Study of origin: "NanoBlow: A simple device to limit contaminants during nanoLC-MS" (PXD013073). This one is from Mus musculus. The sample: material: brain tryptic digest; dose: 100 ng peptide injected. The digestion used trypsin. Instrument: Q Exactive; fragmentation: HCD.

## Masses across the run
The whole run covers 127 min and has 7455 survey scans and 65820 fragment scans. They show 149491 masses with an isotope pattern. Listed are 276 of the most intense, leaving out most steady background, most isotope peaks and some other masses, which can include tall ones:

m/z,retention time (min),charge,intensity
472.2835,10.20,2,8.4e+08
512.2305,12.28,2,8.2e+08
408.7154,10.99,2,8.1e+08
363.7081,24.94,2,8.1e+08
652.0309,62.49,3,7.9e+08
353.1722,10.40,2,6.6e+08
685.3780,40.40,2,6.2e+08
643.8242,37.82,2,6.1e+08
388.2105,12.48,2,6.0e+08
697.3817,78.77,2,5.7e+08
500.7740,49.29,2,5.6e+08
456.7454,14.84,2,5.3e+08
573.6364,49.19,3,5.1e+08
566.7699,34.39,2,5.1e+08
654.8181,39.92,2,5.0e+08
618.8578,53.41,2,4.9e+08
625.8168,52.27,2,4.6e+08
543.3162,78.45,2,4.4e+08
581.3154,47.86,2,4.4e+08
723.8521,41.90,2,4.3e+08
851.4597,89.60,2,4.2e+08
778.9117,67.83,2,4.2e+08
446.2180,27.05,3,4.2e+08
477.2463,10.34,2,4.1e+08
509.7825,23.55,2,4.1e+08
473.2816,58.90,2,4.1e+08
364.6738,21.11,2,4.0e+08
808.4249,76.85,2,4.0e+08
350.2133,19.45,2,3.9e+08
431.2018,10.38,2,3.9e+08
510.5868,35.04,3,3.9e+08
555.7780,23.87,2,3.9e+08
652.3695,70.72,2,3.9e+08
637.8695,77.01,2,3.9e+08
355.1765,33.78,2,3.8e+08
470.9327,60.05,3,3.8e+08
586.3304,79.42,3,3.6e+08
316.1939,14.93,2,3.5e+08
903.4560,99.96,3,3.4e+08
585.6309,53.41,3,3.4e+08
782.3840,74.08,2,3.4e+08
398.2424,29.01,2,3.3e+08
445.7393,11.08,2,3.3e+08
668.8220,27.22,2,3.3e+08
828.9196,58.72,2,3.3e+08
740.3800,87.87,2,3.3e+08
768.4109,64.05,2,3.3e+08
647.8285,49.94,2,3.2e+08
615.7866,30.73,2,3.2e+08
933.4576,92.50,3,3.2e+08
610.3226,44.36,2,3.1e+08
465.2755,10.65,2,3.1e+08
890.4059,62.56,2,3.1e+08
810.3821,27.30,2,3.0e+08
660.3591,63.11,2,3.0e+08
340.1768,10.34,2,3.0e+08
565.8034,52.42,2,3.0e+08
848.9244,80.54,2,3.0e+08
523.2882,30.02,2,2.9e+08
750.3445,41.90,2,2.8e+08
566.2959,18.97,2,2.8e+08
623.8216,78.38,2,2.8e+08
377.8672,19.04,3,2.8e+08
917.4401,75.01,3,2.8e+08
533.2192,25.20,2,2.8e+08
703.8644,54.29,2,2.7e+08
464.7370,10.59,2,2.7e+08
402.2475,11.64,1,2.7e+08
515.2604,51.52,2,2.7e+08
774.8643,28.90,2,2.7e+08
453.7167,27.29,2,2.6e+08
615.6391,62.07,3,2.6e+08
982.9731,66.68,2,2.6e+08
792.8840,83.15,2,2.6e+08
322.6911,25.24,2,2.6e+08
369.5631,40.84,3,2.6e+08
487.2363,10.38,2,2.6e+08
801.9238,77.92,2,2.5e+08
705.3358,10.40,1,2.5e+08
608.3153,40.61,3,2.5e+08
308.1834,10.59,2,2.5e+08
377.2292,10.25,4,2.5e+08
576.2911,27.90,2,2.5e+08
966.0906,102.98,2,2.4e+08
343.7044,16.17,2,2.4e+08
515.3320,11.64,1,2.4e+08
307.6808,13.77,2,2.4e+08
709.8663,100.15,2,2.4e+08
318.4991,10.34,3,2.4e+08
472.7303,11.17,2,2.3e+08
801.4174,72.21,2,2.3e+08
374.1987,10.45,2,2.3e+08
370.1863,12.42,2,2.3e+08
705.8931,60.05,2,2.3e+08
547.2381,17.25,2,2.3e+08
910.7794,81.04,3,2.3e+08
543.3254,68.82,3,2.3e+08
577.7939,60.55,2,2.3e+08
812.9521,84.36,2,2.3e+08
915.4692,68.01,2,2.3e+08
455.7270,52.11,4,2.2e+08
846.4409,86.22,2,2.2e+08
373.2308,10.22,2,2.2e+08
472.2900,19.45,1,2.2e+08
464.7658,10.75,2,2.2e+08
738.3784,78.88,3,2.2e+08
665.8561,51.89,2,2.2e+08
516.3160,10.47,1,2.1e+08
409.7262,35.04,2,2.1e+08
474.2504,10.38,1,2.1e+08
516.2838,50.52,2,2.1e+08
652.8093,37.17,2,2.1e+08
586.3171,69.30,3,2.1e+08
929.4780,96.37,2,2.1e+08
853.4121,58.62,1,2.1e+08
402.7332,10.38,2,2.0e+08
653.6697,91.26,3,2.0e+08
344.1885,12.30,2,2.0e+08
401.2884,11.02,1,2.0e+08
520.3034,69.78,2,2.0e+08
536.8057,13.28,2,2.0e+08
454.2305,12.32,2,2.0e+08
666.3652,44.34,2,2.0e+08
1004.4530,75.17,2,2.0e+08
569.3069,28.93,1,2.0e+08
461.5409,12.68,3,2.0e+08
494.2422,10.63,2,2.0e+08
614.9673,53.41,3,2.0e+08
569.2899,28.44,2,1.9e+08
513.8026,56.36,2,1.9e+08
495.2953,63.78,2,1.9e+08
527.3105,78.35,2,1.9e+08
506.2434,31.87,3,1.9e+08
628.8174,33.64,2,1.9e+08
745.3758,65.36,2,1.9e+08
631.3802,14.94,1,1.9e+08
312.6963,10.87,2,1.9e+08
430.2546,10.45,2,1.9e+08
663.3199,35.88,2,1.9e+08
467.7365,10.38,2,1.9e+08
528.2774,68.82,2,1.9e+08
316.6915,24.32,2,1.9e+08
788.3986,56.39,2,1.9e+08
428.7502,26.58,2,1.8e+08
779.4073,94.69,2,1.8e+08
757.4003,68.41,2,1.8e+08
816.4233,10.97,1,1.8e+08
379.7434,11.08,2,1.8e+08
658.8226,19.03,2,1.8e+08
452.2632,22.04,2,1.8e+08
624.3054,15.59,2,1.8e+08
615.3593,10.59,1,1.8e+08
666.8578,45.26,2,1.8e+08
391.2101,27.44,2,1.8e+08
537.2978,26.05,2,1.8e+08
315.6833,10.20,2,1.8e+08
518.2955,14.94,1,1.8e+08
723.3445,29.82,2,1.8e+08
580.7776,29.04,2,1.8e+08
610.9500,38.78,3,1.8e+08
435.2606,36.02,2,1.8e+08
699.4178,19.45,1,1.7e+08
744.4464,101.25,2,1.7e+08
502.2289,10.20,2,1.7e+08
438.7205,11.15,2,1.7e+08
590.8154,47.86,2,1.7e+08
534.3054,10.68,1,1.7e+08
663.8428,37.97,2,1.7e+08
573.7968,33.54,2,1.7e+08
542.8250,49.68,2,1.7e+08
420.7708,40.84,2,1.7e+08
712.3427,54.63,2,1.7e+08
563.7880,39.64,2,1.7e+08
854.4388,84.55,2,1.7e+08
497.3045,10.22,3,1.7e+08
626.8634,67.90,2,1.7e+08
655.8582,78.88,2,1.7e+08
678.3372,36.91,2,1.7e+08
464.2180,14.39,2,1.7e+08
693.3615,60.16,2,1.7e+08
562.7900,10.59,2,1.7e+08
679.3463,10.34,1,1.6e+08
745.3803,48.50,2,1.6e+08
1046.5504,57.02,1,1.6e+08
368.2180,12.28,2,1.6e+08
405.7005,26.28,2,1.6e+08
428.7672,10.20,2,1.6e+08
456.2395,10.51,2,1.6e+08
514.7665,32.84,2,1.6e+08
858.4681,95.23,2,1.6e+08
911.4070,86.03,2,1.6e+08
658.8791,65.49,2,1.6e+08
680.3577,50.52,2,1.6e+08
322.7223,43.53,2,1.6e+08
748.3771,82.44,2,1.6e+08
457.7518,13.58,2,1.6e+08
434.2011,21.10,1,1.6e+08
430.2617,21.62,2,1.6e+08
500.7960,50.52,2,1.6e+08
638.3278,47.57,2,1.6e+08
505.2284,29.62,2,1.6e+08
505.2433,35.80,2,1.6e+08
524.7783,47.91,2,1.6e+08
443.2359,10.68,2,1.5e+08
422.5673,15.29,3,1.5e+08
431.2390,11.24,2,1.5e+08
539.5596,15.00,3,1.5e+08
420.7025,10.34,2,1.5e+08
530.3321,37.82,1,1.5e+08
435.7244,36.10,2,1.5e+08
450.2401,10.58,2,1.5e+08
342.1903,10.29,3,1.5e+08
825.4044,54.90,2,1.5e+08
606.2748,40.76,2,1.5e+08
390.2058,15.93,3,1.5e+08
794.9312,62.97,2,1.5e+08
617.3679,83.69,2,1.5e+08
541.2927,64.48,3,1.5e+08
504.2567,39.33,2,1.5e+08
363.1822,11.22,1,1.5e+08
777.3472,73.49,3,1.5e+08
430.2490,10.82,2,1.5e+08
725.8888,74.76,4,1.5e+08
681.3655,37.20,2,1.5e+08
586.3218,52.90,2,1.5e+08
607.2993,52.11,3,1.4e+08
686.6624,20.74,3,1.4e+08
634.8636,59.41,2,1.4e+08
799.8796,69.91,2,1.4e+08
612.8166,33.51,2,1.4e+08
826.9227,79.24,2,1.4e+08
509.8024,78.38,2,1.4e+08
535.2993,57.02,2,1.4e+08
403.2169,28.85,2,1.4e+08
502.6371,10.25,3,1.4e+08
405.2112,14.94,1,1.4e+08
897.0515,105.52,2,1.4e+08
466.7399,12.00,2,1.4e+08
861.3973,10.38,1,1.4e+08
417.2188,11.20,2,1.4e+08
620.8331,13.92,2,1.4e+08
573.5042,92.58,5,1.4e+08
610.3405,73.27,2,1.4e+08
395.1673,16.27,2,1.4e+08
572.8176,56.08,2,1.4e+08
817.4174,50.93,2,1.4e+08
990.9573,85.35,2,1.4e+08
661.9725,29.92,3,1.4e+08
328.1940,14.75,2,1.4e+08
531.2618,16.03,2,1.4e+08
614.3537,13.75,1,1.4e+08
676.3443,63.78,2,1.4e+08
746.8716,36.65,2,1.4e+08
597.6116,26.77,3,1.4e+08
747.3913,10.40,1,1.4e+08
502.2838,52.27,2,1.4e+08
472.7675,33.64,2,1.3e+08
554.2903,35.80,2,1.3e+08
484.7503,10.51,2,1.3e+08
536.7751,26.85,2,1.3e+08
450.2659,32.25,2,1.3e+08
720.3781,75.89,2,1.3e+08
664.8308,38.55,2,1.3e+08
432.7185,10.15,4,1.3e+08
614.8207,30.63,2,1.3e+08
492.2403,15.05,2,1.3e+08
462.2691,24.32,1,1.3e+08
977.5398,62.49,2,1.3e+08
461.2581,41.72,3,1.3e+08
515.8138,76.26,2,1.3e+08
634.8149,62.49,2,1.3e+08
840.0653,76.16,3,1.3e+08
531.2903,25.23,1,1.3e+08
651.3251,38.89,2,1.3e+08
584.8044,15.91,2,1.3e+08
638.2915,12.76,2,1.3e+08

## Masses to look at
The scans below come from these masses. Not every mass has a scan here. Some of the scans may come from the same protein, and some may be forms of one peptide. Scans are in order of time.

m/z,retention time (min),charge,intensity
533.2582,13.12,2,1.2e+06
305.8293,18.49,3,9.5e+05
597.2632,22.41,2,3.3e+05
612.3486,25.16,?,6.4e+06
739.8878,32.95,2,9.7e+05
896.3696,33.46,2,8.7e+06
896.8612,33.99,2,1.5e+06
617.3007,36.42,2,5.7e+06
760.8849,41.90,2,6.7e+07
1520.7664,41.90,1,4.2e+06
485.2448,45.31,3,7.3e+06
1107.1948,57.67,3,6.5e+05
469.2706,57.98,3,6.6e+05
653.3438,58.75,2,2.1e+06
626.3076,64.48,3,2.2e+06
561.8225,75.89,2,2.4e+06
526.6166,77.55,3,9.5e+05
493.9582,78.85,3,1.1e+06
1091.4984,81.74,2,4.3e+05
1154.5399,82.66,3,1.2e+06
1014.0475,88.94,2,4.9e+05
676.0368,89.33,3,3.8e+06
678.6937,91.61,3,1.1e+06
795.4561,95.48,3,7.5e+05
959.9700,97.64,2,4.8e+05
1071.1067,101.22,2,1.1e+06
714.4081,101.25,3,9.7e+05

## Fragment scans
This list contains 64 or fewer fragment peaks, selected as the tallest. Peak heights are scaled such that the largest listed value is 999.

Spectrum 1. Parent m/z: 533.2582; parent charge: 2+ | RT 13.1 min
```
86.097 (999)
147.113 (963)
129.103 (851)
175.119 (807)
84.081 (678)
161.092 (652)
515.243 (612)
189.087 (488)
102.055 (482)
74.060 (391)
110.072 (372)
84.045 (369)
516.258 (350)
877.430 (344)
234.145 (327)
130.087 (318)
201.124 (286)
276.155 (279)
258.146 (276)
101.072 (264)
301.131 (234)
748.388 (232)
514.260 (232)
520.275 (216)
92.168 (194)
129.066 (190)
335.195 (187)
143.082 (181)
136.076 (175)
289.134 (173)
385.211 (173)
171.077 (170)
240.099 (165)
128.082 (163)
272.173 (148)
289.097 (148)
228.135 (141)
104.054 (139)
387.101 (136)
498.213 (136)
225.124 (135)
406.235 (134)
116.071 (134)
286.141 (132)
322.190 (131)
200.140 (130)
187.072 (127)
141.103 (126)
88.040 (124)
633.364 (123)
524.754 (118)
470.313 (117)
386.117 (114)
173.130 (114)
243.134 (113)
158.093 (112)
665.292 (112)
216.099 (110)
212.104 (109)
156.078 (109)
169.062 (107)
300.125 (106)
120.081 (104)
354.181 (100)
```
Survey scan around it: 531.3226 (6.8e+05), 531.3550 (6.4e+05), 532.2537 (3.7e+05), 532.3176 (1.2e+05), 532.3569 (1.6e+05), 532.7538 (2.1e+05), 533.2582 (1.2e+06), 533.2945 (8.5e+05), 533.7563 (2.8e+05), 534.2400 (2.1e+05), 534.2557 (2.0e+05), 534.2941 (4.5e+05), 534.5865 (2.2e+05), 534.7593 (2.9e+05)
Match: TSEDISQASK
Match confidence: confident, 99%
Source protein: Actin-binding LIM protein 3 (Ablim3, Q69ZX8)
Labelled peaks:
86.10,immonium L/I
147.11,y1
129.10,y1-H2O
84.08,immonium K-NH3
161.09,a2
189.09,b2
102.06,immonium E
74.06,a1
84.05,immonium E-H2O
877.43,y8
234.15,y2
130.09,y1-NH3
101.07,immonium Q
748.39,y7
520.28,y5
171.08,b2-H2O
88.04,immonium D
633.36,y6
300.13,b3-H2O

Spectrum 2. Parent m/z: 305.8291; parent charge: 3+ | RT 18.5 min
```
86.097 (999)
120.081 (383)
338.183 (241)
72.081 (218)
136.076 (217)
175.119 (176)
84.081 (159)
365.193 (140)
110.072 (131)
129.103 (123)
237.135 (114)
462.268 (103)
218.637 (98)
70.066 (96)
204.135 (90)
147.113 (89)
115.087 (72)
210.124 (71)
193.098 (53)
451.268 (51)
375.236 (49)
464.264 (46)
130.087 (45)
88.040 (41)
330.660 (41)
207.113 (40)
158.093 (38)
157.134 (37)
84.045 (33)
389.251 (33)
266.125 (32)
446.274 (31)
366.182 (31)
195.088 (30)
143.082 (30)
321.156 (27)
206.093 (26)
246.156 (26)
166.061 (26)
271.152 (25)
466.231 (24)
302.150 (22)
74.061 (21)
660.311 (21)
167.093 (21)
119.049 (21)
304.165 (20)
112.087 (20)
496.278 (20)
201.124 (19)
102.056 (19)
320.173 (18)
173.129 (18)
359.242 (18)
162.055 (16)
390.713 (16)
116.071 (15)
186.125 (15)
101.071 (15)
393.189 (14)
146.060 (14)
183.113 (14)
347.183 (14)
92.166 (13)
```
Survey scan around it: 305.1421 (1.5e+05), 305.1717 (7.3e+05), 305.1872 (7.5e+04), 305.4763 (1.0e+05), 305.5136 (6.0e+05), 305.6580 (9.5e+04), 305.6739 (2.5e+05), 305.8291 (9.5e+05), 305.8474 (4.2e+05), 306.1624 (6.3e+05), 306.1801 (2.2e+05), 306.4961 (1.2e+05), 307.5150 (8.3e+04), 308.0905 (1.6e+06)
Match: LAAGHFDGK
Match confidence: confident, 99%
Source protein: NmrA-like family domain-containing protein 1 (Nmral1, Q8K2T1)
Labelled peaks:
86.10,immonium L/I
120.08,immonium F
84.08,immonium K-NH3
110.07,immonium H
129.10,y1-H2O
204.14,y2
147.11,y1
115.09,int. AA-CO
130.09,y1-NH3
88.04,immonium D
330.66,y6 2+
157.13,a2
266.13,int. AGH
366.18,y7 2+
195.09,int. GH
143.08,int. AA
466.23,y4
302.15,y5 2+
74.06,y1 2+
660.31,y6
167.09,int. GH-CO
186.13,y2-H2O
393.19,y8-NH3 2+

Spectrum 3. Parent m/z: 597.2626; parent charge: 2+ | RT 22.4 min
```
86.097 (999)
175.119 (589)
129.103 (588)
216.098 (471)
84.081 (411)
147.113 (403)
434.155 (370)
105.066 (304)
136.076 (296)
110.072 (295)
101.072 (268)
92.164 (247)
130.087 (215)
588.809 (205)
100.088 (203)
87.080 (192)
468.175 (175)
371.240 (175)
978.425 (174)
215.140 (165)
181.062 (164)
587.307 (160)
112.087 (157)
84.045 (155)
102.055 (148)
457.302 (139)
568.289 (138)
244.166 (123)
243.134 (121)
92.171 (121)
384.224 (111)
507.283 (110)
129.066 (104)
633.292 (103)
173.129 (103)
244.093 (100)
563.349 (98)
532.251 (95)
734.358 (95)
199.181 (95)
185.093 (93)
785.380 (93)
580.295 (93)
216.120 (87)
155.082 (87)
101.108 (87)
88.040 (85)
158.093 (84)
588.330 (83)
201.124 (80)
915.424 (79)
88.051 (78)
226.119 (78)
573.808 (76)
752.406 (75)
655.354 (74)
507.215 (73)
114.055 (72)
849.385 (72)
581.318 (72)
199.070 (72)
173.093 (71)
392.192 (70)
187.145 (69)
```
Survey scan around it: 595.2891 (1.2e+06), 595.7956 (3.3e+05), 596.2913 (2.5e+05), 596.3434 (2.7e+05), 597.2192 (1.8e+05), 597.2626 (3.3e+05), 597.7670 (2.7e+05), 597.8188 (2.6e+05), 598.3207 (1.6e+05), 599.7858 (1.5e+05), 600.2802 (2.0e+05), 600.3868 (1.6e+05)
Match: SQEDM(ox)SEPVR
Match confidence: confident, 99%
Source protein: CLIP-associating protein 2 (Clasp2, Q8BRT1)
Labelled peaks:
175.12,y1
216.10,b2
101.07,immonium Q
371.24,y3
978.43,y8
587.31,y5
112.09,immonium R-NH3
84.05,immonium E-H2O
102.06,immonium E
734.36,y6
785.38,y7-CH4SO
88.04,immonium D
158.09,y1-NH3
849.39,y7
199.07,b2-NH3

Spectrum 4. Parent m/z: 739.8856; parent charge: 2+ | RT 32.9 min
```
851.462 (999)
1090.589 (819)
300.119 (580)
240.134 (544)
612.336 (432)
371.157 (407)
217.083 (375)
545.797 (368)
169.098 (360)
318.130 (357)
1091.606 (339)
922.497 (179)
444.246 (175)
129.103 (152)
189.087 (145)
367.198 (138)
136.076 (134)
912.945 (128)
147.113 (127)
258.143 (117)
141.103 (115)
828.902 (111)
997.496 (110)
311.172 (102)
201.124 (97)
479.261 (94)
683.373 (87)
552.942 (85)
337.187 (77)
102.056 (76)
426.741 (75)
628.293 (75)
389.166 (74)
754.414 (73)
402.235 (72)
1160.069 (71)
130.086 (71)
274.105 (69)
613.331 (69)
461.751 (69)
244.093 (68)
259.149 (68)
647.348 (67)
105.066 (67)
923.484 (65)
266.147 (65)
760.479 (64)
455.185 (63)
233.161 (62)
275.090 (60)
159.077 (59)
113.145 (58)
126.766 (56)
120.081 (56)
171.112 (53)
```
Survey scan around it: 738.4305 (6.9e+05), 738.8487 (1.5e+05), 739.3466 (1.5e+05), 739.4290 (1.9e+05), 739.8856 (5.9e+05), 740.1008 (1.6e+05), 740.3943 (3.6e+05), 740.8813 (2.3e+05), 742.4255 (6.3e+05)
Match: SETAPAAPAAPAPAEK
Match confidence: confident, 99%
Source protein: Histone H1.4 (H1-4, P43274)
Labelled peaks:
851.46,y9
1090.59,y12
300.12,b3-H2O
240.13,int. APA
612.34,y6
371.16,b4-H2O
217.08,b2
545.80,y12 2+
169.10,int. AP
318.13,b3
922.50,y10
444.25,y4
129.10,y1-H2O
189.09,a2
147.11,y1
258.14,y2-H2O
141.10,int. AP-CO
311.17,int. APAA
479.26,int. PAAPAA
683.37,y7
337.19,int. PAAP
102.06,immonium E
628.29,b7
389.17,b4
754.41,y8
130.09,y1-NH3
461.75,y10 2+

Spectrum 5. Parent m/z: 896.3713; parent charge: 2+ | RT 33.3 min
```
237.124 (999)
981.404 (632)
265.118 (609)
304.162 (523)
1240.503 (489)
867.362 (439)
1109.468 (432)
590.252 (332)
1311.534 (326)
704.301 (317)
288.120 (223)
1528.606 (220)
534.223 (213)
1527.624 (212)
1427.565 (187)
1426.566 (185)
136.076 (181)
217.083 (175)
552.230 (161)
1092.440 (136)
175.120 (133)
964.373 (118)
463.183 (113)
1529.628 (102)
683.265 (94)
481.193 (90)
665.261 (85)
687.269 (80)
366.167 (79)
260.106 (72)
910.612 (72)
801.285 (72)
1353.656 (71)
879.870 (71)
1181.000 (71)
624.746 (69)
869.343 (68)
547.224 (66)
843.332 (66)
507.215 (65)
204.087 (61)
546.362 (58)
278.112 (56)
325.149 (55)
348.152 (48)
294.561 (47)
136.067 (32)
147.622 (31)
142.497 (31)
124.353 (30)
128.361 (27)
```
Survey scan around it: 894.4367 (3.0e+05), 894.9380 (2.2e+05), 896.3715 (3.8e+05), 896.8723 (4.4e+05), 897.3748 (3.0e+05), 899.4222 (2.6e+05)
Match: TYTDAMQNYNGNDER
Match confidence: confident, 99%
Source protein: Tetraspanin-7 (Tspan7, Q62283)
Labelled peaks:
237.12,a2
981.40,y8
265.12,b2
304.16,y2
1240.50,y10
867.36,y7
1109.47,y9
590.25,y5
1311.53,y11
704.30,y6
288.12,int. TDA
534.22,b5-H2O
1527.62,y13
1427.57,y12 13C
1426.57,y12
136.08,immonium Y
217.08,int. TD
552.23,b5
1092.44,y9-NH3
175.12,y1
964.37,y8-NH3
463.18,b4-H2O
683.27,b6
481.19,b4
665.26,b6-H2O
687.27,y6-NH3
366.17,b3
260.11,int. MQ
278.11,int. NY
348.15,b3-H2O

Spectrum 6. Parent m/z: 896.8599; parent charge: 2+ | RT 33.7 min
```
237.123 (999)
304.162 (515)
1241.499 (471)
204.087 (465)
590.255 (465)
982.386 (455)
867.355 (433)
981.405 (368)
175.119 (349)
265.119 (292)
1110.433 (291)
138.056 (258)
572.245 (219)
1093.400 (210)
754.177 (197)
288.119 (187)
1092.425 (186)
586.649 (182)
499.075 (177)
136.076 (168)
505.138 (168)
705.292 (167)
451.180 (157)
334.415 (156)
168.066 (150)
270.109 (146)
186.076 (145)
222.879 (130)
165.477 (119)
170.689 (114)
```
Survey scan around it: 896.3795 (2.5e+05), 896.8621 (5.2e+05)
Compared with scan 5, this peptide measures about 0.98 Da heavier. Recurring here: scan 5's b2, y1, y2 and y5. Shifted by that mass: scan 5's y6 to 705.29, y8 to 982.39, y9 to 1110.43, y10 to 1241.50.
Match: TYTDAMQNYN(deam)GNDER
Match confidence: tentative, 60%
Alternatives: TYTDAMQN(deam)YNGNDER (doubtful, 35%); TYTDAMQ(deam)NYNGNDER (doubtful, 5%)
Source protein: Tetraspanin-7 (Tspan7, Q62283)
Labelled peaks for the first candidate:
237.12,a2
304.16,y2
1241.50,y10
590.26,y5
982.39,y8
175.12,y1
265.12,b2
1110.43,y9
572.25,y5-H2O
288.12,int. TDA
1092.43,y9-H2O
136.08,immonium Y
705.29,y6
451.18,int. YTDA
270.11,int. TDA-H2O

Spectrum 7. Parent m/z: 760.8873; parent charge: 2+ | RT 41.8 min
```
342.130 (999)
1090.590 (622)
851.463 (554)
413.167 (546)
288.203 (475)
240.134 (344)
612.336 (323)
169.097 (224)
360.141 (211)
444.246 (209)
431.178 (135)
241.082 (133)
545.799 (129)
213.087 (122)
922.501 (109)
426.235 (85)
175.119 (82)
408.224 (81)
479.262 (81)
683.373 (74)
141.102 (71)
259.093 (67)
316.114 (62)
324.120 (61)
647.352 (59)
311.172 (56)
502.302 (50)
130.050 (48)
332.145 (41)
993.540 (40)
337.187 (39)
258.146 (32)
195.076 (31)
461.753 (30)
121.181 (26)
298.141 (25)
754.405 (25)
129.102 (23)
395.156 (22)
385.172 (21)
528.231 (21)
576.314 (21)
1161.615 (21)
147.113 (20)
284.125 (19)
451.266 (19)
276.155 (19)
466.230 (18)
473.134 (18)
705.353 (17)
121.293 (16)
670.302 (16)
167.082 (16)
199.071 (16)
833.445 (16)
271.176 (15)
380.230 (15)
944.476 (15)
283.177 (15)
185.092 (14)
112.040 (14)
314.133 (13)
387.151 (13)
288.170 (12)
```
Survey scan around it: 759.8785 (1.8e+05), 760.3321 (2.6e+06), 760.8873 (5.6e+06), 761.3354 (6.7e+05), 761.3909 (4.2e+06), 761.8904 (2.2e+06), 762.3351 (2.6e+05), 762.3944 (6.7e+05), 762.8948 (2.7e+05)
Compared with scan 4, the neutral mass is about 42.00 Da heavier. Shared peaks include scan 4's y6, y7, y8, y9, y10, y10 2+, y12 and y12 2+. Shifted by that mass: that scan's b2 to 259.09, b3 to 360.14, b4 to 431.18, b7 to 670.30.
Match: (ac)-SETAPAAPAAPAPAEK
Match confidence: confident, 99%
Source protein: Histone H1.4 (H1-4, P43274)
Labelled peaks:
342.13,b3-H2O
1090.59,y12
851.46,y9
413.17,b4-H2O
240.13,int. APA
612.34,y6
169.10,int. AP
360.14,b3
444.25,y4
431.18,b4
241.08,b2-H2O
545.80,y12 2+
922.50,y10
426.24,y9 2+
408.22,int. PAAPA
479.26,int. PAAPAA
683.37,y7
141.10,int. AP-CO
259.09,b2
311.17,int. APAA
130.05,b1
332.15,a3
993.54,y11
337.19,int. PAAP
258.15,y2-H2O
461.75,y10 2+
298.14,int. PAE
754.41,y8
129.10,y1-H2O
528.23,b5
147.11,y1
276.16,y2
466.23,int. PAPAE
670.30,b7
833.45,y9-H2O

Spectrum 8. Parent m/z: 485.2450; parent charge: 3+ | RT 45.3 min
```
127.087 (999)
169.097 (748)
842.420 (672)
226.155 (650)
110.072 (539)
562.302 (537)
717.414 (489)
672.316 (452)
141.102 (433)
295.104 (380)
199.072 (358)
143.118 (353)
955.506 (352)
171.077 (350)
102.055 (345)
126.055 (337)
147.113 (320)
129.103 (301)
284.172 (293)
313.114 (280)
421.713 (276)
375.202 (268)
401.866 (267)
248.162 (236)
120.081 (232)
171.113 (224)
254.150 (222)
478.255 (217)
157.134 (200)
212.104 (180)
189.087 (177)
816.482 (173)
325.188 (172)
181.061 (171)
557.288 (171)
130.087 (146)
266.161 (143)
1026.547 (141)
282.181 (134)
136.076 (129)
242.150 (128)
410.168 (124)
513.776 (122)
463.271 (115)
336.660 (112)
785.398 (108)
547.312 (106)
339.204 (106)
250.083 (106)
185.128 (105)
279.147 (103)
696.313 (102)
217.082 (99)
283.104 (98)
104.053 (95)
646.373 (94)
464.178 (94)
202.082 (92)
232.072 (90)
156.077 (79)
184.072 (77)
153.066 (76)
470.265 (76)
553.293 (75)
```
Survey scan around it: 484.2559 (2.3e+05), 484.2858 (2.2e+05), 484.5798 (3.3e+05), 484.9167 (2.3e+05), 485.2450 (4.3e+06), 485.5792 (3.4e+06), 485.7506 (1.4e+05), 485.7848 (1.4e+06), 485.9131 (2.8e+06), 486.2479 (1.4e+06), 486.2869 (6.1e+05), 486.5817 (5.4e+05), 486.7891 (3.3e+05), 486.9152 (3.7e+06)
Match: ESNPALGIDC(cam)LHK
Match confidence: confident, 99%
Source protein: T-complex protein 1 subunit epsilon (Cct5, P80316)
Labelled peaks:
842.42,y7
110.07,immonium H
562.30,y10 2+
672.32,y5
199.07,b2-H2O
955.51,y8
102.06,a1
147.11,y1
129.10,y1-H2O
284.17,y2
313.11,b3-H2O
421.71,y7 2+
375.20,y10 3+
478.26,y8 2+
189.09,a2
557.29,y4
130.09,y1-NH3
266.16,y2-H2O
1026.55,y9
282.18,int. PAL
242.15,int. ALG
410.17,b4-H2O
513.78,y9 2+
336.66,y5 2+
785.40,y6
339.20,int. PALG
279.15,y4 2+
217.08,b2
553.29,y10-H2O 2+

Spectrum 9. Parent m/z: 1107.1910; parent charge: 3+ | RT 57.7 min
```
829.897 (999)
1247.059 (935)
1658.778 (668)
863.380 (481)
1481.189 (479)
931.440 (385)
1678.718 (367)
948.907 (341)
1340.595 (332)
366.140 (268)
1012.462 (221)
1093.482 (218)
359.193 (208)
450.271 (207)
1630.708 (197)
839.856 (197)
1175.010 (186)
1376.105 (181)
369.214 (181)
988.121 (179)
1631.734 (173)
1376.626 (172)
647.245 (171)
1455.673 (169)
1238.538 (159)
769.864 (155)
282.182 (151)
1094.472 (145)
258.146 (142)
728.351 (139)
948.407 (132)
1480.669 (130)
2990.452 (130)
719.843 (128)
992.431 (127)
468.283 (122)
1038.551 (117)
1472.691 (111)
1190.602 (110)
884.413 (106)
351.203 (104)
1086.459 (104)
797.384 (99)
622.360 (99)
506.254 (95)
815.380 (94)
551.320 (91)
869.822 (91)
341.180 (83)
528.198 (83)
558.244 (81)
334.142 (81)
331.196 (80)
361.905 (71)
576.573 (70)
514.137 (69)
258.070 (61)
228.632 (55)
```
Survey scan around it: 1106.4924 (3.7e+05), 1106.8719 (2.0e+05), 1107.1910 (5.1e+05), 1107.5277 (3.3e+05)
Match: unknown

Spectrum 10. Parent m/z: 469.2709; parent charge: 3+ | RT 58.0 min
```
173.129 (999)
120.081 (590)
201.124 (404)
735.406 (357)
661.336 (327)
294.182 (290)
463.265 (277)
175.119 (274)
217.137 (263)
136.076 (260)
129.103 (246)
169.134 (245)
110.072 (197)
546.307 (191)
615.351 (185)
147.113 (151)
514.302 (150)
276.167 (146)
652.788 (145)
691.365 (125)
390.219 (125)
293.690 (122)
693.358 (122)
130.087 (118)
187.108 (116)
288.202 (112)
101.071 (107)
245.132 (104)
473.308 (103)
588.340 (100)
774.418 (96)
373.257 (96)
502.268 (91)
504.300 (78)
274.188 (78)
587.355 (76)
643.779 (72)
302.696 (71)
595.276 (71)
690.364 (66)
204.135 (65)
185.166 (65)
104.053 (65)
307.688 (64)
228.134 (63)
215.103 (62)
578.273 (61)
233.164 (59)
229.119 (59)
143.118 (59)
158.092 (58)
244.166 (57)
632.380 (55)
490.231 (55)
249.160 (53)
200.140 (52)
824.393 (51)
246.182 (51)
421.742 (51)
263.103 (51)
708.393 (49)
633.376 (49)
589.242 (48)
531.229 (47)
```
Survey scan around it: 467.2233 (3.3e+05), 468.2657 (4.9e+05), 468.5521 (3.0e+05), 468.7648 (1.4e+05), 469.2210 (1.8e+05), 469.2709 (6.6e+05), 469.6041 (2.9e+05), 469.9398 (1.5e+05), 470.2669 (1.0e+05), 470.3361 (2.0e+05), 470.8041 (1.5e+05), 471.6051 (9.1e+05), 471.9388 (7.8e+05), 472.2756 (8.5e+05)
Match: LRPHFQLPELR
Match confidence: fairly confident, 90%
Source protein: Protein phosphatase 1 regulatory subunit 3G (Ppp1r3g, Q9CW07)
Labelled peaks:
120.08,immonium F
463.27,precursor-H2O 3+
175.12,y1
110.07,immonium H
514.30,y4
390.22,b6 2+
288.20,y2
101.07,immonium Q
504.30,b4
158.09,y1-NH3

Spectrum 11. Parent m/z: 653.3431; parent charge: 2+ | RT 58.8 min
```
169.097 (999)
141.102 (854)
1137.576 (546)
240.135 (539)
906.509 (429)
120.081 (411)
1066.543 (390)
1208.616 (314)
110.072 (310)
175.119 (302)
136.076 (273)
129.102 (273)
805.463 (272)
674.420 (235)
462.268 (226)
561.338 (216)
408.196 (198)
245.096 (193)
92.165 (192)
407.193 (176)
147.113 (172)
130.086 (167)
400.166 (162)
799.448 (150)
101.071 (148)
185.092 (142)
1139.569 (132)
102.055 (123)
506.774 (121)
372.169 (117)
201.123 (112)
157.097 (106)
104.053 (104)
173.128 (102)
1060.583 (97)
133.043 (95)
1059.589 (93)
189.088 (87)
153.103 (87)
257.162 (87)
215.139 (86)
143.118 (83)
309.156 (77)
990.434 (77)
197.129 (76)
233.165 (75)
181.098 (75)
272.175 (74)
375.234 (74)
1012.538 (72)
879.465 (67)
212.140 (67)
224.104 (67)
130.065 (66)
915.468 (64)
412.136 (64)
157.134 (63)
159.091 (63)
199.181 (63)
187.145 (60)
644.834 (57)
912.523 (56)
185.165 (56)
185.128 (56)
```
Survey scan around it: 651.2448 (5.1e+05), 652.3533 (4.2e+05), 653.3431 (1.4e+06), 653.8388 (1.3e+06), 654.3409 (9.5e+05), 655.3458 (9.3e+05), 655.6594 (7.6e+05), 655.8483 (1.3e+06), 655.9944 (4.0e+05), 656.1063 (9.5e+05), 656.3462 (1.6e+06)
Match: PAAC(cam)TMLVSSLR
Match confidence: confident, 99%
Source protein: Pyruvate carboxylase, mitochondrial (Pc, Q05920)
Labelled peaks:
169.10,b2
141.10,a2
1137.58,y10
240.14,b3
906.51,y8
1066.54,y9
1208.62,y11
175.12,y1
805.46,y7
674.42,y6
462.27,y4
561.34,y5
400.17,b4
372.17,a4
201.12,int. SL
104.05,immonium M
173.13,int. SL-CO
133.04,immonium C(cam)
375.23,y3
212.14,a3

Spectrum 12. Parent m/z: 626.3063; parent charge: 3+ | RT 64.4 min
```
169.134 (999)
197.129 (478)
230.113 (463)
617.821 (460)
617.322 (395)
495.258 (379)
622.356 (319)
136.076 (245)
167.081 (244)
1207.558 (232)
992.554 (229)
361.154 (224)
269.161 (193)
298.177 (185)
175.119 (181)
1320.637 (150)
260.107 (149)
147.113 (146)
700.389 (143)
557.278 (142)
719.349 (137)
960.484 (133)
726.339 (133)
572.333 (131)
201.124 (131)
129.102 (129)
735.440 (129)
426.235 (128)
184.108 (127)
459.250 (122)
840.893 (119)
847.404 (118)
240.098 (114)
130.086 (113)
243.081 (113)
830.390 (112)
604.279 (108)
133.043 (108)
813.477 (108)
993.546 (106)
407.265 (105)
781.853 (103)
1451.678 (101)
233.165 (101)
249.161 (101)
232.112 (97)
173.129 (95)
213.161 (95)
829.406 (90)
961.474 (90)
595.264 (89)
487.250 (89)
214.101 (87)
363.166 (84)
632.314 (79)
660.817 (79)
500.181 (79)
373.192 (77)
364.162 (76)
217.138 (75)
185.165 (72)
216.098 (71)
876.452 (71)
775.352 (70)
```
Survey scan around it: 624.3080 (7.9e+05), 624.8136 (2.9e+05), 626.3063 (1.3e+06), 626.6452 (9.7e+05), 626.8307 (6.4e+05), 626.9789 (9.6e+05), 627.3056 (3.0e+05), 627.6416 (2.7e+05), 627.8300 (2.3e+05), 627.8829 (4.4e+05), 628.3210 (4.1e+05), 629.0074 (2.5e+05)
Match: PVTQMLSC(cam)LQSHPEHI
Match confidence: confident, 99%
Source protein: Glycerol-3-phosphate dehydrogenase 1-like protein (Gpd1l, Q3ULJ0)
Labelled peaks:
169.13,a2
197.13,b2
230.11,int. TQ
495.26,y4
1207.56,y10
361.15,int. TQM
269.16,y2
298.18,b3
1320.64,y11
260.11,int. QM
557.28,b5
719.35,y6
960.48,y8
726.34,y12 2+
201.12,int. VT
426.24,b4
840.89,y14 2+
847.40,y7
830.39,y7-NH3
604.28,y10 2+
133.04,immonium C(cam)
781.85,y13-NH3 2+
1451.68,y12
232.11,int. QM-CO
173.13,int. VT-CO
829.41,y7-H2O
595.26,y10-H2O 2+
632.31,y5
660.82,y11 2+
373.19,int. QML
364.16,int. HPE
216.10,int. QS

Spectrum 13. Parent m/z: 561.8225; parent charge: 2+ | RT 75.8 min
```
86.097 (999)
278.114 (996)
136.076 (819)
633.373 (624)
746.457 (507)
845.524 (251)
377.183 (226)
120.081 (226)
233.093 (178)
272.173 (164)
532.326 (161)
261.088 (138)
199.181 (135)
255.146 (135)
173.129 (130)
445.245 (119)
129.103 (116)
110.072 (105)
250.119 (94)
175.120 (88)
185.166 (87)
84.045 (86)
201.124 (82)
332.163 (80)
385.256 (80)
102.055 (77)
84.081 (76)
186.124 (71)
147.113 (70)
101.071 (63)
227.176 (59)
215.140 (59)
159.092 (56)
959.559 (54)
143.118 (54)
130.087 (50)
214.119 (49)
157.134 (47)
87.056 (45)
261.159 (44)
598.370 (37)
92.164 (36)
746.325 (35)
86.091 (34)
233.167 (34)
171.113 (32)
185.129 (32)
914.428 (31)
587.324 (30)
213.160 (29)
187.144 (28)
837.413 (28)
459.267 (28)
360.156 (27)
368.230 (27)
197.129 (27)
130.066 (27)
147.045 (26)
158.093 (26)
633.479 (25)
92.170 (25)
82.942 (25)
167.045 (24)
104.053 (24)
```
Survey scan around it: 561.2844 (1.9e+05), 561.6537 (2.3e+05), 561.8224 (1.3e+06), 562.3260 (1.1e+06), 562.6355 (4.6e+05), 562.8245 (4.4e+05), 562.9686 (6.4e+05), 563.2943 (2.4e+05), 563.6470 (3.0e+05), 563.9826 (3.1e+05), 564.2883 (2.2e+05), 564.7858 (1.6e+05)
Match: YNVITFLPR
Match confidence: confident, 99%
Source protein: Phospholipid-transporting ATPase IA (Atp8a1, P70704)
Labelled peaks:
86.10,immonium L/I
278.11,b2
136.08,immonium Y
633.37,y5
746.46,y6
845.52,y7
377.18,b3
120.08,immonium F
272.17,y2
532.33,y4
261.09,b2-NH3
255.15,y2-NH3
250.12,a2
175.12,y1
185.17,int. VI-CO
385.26,y3
186.12,int. NV-CO
215.14,int. IT
214.12,int. NV
87.06,immonium N
261.16,int. FL
233.17,int. FL-CO
213.16,int. VI
187.14,int. IT-CO
360.16,b3-NH3
368.23,y3-NH3
197.13,int. IT-H2O
158.09,y1-NH3

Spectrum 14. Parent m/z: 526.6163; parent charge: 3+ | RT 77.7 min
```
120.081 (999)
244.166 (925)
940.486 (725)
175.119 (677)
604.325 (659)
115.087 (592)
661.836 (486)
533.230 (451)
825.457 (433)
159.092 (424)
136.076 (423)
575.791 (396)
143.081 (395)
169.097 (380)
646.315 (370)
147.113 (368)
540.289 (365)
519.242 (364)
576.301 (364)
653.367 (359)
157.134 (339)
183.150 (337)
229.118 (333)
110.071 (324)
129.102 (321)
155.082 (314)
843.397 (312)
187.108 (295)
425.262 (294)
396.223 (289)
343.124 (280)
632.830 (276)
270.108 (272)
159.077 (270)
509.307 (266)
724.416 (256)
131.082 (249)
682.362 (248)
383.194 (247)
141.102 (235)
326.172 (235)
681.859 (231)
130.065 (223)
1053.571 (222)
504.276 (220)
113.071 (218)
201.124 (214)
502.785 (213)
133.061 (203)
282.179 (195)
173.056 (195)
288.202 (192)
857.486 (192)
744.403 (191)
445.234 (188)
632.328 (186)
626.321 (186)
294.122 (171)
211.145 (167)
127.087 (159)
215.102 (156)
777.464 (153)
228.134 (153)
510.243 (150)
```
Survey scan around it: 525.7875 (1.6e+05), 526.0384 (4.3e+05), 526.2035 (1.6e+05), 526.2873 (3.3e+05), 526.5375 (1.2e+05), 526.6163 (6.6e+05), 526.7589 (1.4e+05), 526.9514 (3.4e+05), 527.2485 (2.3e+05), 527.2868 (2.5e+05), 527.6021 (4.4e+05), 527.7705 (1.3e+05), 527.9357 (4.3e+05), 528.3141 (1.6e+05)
Match: AALDGPLDTALDHLR
Match confidence: confident, 99%
Source protein: Kinesin-like protein KIF1A (Kif1a, P33173)
Labelled peaks:
940.49,y8
175.12,y1
604.33,y11 2+
115.09,a2
661.84,y12 2+
825.46,y7
143.08,b2
540.29,y4
653.37,y5
110.07,immonium H
425.26,y3
270.11,int. DGP
724.42,y6
383.19,int. LDGP
326.17,int. PLD
1053.57,y9
288.20,y2

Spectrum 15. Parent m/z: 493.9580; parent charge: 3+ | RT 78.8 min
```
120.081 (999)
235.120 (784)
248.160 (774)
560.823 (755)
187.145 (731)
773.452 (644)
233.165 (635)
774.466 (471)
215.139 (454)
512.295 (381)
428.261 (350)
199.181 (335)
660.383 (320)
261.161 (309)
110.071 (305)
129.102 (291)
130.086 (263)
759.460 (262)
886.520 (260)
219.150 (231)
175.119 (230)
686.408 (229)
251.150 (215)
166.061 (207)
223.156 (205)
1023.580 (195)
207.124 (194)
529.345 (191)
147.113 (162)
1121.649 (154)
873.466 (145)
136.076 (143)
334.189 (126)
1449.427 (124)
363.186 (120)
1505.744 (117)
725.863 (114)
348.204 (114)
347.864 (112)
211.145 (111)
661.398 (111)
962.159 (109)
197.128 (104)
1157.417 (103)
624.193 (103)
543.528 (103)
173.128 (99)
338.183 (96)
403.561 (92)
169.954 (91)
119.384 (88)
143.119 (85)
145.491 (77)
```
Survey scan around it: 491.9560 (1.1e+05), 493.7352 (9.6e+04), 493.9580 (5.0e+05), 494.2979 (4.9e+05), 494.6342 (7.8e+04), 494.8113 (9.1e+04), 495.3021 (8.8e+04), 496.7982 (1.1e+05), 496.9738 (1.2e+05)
Match: IFVPHISPLLDTK
Match confidence: confident, 99%
Source protein: Secernin-3 (Scrn3, Q3TMH2)
Labelled peaks:
120.08,immonium F
235.12,int. PH
248.16,y2
560.82,y10 2+
773.45,y7
233.17,a2
512.30,y9 2+
261.16,b2
110.07,immonium H
129.10,y1-H2O
130.09,y1-NH3
886.52,y8
686.41,y6
251.15,int. HI
223.16,int. HI-CO
1023.58,y9
207.12,int. PH-CO
147.11,y1
334.19,int. VPH
363.19,y3
348.20,int. PHI
211.15,int. PL
197.13,int. VP
338.18,int. HIS

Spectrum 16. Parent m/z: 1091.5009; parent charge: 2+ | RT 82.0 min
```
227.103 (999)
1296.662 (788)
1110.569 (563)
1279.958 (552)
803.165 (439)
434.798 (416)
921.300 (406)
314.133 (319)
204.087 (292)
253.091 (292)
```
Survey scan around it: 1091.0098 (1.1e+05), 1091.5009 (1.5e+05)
Match: no peptide assigned

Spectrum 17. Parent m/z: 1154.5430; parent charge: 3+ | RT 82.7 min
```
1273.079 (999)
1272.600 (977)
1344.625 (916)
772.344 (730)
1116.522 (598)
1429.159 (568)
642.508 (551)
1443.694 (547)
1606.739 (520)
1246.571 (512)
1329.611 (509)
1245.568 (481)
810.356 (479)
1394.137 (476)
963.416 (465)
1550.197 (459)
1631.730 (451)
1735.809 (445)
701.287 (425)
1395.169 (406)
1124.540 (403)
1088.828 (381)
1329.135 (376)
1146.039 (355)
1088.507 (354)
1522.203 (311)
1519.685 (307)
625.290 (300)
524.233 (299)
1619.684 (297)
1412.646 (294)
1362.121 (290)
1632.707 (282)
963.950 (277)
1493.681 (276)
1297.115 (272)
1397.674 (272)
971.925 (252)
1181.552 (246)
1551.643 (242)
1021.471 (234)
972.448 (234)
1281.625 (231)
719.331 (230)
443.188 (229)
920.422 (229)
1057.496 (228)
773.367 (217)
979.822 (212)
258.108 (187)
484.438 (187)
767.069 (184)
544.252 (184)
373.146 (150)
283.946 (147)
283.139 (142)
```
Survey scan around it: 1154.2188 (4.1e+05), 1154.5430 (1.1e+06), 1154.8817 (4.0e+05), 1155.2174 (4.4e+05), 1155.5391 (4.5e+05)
Match: VVYGGGAAEISC(cam)ALAVSQEADKC(cam)PTLEQYAM(ox)R at M+1
Match confidence: doubtful, 35%
Alternatives: VVYGGGAAEISC(cam)ALAVSQ(deam)EADKC(cam)PTLEQYAM(ox)R (doubtful, 15%)
Source protein: T-complex protein 1 subunit epsilon (Cct5, P80316), if the peptide is right
Labelled peaks for the first candidate:
1272.60,y22 2+
1429.16,y25 2+
963.42,y16-NH3 2+
1550.20,y29 2+
1631.73,y30 2+
1124.54,y9
1329.14,y23 2+
1412.65,y11
1297.12,y23-CH4SO 2+
971.93,y16 2+
1021.47,y17 2+

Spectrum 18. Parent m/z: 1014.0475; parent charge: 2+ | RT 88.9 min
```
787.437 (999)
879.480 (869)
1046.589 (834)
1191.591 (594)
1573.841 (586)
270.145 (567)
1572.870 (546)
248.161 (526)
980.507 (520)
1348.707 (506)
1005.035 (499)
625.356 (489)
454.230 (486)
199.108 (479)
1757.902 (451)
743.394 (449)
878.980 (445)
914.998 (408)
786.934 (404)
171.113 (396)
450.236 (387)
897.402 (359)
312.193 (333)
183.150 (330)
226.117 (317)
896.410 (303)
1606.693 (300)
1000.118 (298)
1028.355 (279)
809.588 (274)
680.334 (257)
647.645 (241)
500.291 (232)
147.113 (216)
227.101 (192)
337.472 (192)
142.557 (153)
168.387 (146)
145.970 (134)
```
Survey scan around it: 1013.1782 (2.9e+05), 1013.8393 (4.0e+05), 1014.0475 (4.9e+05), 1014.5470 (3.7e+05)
Match: TPAPSPQTSLPNPITYLTK at M+1
Match confidence: fairly confident, 90%
Source protein: NADH dehydrogenase [ubiquinone] 1 beta subcomplex subunit 10 (Ndufb10, Q9DCS9)
Labelled peaks:
787.44,y14 2+ 13C
879.48,y16 2+ 13C
1046.59,y9
1191.59,b12
270.15,b3
1572.87,y14
248.16,y2
980.51,b10
1005.04,precursor-NH3 2+
625.36,y5
454.23,b5
199.11,b2
878.98,y16 2+
786.93,y14 2+
171.11,a2
450.24,int. PAPSP
312.19,int. PIT
226.12,int. PQ
147.11,y1

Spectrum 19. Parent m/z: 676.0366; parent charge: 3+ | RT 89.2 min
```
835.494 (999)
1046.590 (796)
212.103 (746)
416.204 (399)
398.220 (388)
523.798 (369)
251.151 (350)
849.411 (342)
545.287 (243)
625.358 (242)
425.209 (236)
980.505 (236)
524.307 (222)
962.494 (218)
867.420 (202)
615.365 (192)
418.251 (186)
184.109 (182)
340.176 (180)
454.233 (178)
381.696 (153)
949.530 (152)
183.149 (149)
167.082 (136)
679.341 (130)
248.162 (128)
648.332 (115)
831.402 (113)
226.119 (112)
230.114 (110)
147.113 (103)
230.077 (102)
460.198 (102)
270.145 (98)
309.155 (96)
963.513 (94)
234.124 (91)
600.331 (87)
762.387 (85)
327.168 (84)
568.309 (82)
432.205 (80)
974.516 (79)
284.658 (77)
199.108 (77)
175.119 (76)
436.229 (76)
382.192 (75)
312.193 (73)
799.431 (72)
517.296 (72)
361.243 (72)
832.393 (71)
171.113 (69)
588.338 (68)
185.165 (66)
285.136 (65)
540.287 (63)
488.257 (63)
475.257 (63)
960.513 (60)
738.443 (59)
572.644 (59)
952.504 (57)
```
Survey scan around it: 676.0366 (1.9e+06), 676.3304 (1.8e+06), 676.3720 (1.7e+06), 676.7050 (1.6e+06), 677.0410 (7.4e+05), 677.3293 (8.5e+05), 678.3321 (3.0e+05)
Match: TPAPSPQTSLPNPITYLTK
Match confidence: confident, 99%
Source protein: NADH dehydrogenase [ubiquinone] 1 beta subcomplex subunit 10 (Ndufb10, Q9DCS9)
Labelled peaks:
835.49,y7
1046.59,y9
212.10,int. PN
523.80,y9 2+
849.41,b9-H2O
625.36,y5
980.51,b10
524.31,y4
962.49,b10-H2O
867.42,b9
418.25,y7 2+
184.11,int. PN-CO
454.23,b5
949.53,y8
679.34,b7
248.16,y2
226.12,int. PQ
230.11,int. QT
147.11,y1
270.15,b3
309.16,int. PNP
762.39,b8-H2O
327.17,int. PQT
199.11,b2
312.19,int. PIT
361.24,y3
171.11,a2
588.34,int. PITYL
475.26,int. PITY
738.44,y6
952.50,a10

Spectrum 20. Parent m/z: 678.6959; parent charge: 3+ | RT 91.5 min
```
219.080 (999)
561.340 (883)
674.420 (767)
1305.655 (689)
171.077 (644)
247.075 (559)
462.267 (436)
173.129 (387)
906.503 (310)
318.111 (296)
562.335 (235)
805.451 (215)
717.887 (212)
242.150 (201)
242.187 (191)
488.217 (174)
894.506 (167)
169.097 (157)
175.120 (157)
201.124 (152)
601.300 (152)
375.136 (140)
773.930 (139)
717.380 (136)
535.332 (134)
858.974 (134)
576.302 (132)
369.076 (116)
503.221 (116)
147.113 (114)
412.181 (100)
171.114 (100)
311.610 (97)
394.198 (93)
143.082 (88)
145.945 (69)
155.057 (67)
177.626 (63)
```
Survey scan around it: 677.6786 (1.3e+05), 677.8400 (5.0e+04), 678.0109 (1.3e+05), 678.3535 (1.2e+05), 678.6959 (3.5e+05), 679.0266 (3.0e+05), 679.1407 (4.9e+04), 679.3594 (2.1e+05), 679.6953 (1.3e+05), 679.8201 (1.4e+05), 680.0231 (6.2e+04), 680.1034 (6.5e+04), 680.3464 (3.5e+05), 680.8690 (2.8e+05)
Against scan 11, this peptide measures about 728.39 Da heavier. Recurring here: scan 11's y1, y4, y5, y6, y7 and y8.
Match: DMAGLLKPAAC(cam)TMLVSSLR
Match confidence: confident, 99%
Source protein: Pyruvate carboxylase, mitochondrial (Pc, Q05920)
Labelled peaks:
219.08,a2
561.34,y5
674.42,y6
1305.66,y12
247.08,b2
462.27,y4
173.13,int. SL-CO
906.50,y8
318.11,b3
805.45,y7
717.89,y13 2+ 13C
242.15,int. AGL
242.19,int. LK
488.22,b5
894.51,y17 2+
169.10,int. PA
175.12,y1
201.12,int. SL
601.30,b6
375.14,b4
773.93,y14 2+
717.38,y13 2+
858.97,y16 2+
171.11,int. GL
143.08,int. AA

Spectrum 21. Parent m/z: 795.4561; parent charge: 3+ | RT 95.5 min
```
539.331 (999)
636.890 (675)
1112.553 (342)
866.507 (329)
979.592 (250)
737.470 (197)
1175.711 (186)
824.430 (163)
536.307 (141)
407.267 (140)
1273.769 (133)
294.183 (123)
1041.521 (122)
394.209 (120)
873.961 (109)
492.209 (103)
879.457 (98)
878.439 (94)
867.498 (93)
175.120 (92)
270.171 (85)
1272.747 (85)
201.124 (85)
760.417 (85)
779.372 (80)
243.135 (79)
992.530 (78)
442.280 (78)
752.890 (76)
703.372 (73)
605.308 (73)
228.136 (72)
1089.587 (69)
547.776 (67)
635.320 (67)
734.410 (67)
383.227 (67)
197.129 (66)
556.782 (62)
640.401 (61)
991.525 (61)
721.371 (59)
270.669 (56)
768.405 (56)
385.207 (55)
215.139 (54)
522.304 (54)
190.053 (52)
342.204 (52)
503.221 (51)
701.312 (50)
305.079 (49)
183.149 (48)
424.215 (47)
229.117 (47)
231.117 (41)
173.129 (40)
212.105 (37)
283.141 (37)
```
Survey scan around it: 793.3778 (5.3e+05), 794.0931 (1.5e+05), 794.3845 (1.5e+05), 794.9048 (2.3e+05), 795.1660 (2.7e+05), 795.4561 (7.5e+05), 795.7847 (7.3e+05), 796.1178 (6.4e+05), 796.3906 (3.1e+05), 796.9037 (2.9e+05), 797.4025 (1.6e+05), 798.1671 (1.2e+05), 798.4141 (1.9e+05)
Match: DKEGPSSIVQAPPVLEVVPPLGR
Match confidence: confident, 99%
Source protein: Cdc42 effector protein 4 (Cdc42ep4, Q9JM96)
Labelled peaks:
539.33,y5
636.89,y12 2+
1112.55,b11
866.51,y8
979.59,y9
737.47,y7
1175.71,y11
824.43,b16 2+
536.31,int. PPVLE
407.27,int. PPVL
294.18,int. PPV
1041.52,b10
394.21,int. QAPP
873.96,b17 2+
175.12,y1
270.17,y5 2+
1272.75,y12
201.12,int. SI
243.14,int. LE
442.28,y4
703.37,b14 2+
605.31,b12 2+
228.14,int. VQ
547.78,b11-H2O 2+
197.13,int. PV
556.78,b11 2+
385.21,int. PSSI
215.14,int. LE-CO
522.30,y5-NH3
342.20,int. VLE
701.31,b7
229.12,int. EV
173.13,int. SI-CO

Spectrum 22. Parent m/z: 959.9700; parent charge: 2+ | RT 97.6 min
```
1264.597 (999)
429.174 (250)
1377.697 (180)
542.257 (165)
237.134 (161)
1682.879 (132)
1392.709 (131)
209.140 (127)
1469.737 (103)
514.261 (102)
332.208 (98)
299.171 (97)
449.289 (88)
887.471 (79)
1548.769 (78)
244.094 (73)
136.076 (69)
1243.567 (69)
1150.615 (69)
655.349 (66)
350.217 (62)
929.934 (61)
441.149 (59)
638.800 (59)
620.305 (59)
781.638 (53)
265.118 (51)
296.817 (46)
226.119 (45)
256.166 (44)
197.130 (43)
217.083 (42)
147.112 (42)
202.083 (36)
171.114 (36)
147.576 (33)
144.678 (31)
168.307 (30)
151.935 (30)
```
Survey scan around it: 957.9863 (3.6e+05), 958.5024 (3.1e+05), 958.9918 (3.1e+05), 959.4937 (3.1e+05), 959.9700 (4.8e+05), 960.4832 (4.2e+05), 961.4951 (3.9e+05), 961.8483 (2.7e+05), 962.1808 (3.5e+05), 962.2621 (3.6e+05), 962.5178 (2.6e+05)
Match: DQQGIIPQLC(cam)EDLFSR
Match confidence: fairly confident, 90%
Source protein: Kinesin-like protein KIF1A (Kif1a, P33173)
Labelled peaks:
1264.60,y10
429.17,b4
1377.70,y11
542.26,b5
514.26,a5
299.17,int. QGI
244.09,b2
655.35,b6
620.31,y5-NH3
226.12,int. PQ
171.11,int. GI

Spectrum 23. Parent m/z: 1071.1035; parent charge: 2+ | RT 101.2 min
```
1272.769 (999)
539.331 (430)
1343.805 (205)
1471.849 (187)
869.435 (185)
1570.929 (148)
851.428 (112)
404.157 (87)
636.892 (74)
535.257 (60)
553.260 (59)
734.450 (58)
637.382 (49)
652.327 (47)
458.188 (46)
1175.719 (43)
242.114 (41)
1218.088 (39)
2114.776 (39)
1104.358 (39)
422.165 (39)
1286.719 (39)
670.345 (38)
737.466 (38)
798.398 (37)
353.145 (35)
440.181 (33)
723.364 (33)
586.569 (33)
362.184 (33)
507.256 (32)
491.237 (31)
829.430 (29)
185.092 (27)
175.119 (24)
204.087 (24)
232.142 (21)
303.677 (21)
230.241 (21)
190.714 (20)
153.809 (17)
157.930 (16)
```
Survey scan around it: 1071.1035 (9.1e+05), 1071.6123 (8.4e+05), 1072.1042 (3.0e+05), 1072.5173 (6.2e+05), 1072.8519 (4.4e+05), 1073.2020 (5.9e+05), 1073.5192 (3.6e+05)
Compared with scan 21, the neutral mass is about 243.15 Da lighter. The peaks in common include that scan's y1, y5, y7, y11, y12 and y12 2+.
Match: EGPSSIVQAPPVLEVVPPLGR
Match confidence: confident, 99%
Source protein: Cdc42 effector protein 4 (Cdc42ep4, Q9JM96)
Labelled peaks:
1272.77,y12
539.33,y5
1343.81,y13
1471.85,y14
869.44,b9
1570.93,y15
851.43,b9-H2O
636.89,y12 2+
553.26,b6-H2O
652.33,b7-H2O
458.19,b5
1175.72,y11
242.11,int. GPS
670.35,b7
737.47,y7
798.40,b8
353.15,b4-H2O
440.18,b5-H2O
185.09,int. PS
175.12,y1
232.14,y2

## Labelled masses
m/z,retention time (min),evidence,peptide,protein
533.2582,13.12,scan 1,TSEDISQASK,Ablim3
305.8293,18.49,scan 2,LAAGHFDGK,Nmral1
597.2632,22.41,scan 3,SQEDM(ox)SEPVR,Clasp2
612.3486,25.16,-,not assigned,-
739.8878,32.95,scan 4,SETAPAAPAAPAPAEK,H1-4
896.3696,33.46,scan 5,TYTDAMQNYNGNDER,Tspan7
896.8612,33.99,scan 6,TYTDAMQNYN(deam)GNDER (site uncertain),Tspan7
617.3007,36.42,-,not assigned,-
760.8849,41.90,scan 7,(ac)-SETAPAAPAAPAPAEK,H1-4
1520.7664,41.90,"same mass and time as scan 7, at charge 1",(ac)-SETAPAAPAAPAPAEK,H1-4
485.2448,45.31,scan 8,ESNPALGIDC(cam)LHK,Cct5
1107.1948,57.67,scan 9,not assigned,-
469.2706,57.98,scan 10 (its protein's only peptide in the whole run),LRPHFQLPELR,Ppp1r3g (rests on one peptide)
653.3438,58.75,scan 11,PAAC(cam)TMLVSSLR,Pc
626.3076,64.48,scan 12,PVTQMLSC(cam)LQSHPEHI,Gpd1l
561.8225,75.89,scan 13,YNVITFLPR,Atp8a1
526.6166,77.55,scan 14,AALDGPLDTALDHLR,Kif1a
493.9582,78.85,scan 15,IFVPHISPLLDTK,Scrn3
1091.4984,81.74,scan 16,not assigned,-
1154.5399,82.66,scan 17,VVYGGGAAEISC(cam)ALAVSQEADKC(cam)PTLEQYAM(ox)R at M+1 (only a guess),"Cct5, if the peptide is right"
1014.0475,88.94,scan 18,TPAPSPQTSLPNPITYLTK at M+1,Ndufb10
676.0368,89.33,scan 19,TPAPSPQTSLPNPITYLTK,Ndufb10
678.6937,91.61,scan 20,DMAGLLKPAAC(cam)TMLVSSLR,Pc
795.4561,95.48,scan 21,DKEGPSSIVQAPPVLEVVPPLGR,Cdc42ep4
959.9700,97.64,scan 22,DQQGIIPQLC(cam)EDLFSR,Kif1a
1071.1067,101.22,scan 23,EGPSSIVQAPPVLEVVPPLGR,Cdc42ep4
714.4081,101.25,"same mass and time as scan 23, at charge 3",EGPSSIVQAPPVLEVVPPLGR,Cdc42ep4

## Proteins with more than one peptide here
- Scans 11 and 20: 2 peptides of Pyruvate carboxylase, mitochondrial (Pc, Q05920). These scans cover residues 742-760 of its 1178 residues.
- Scans 14 and 22: 2 peptides of Kinesin-like protein KIF1A (Kif1a, P33173). These scans cover residues 114-129 and 980-994 of its 1695 residues.
- Scans 21 and 23: 2 peptides of Cdc42 effector protein 4 (Cdc42ep4, Q9JM96). These scans cover residues 234-256 of its 349 residues.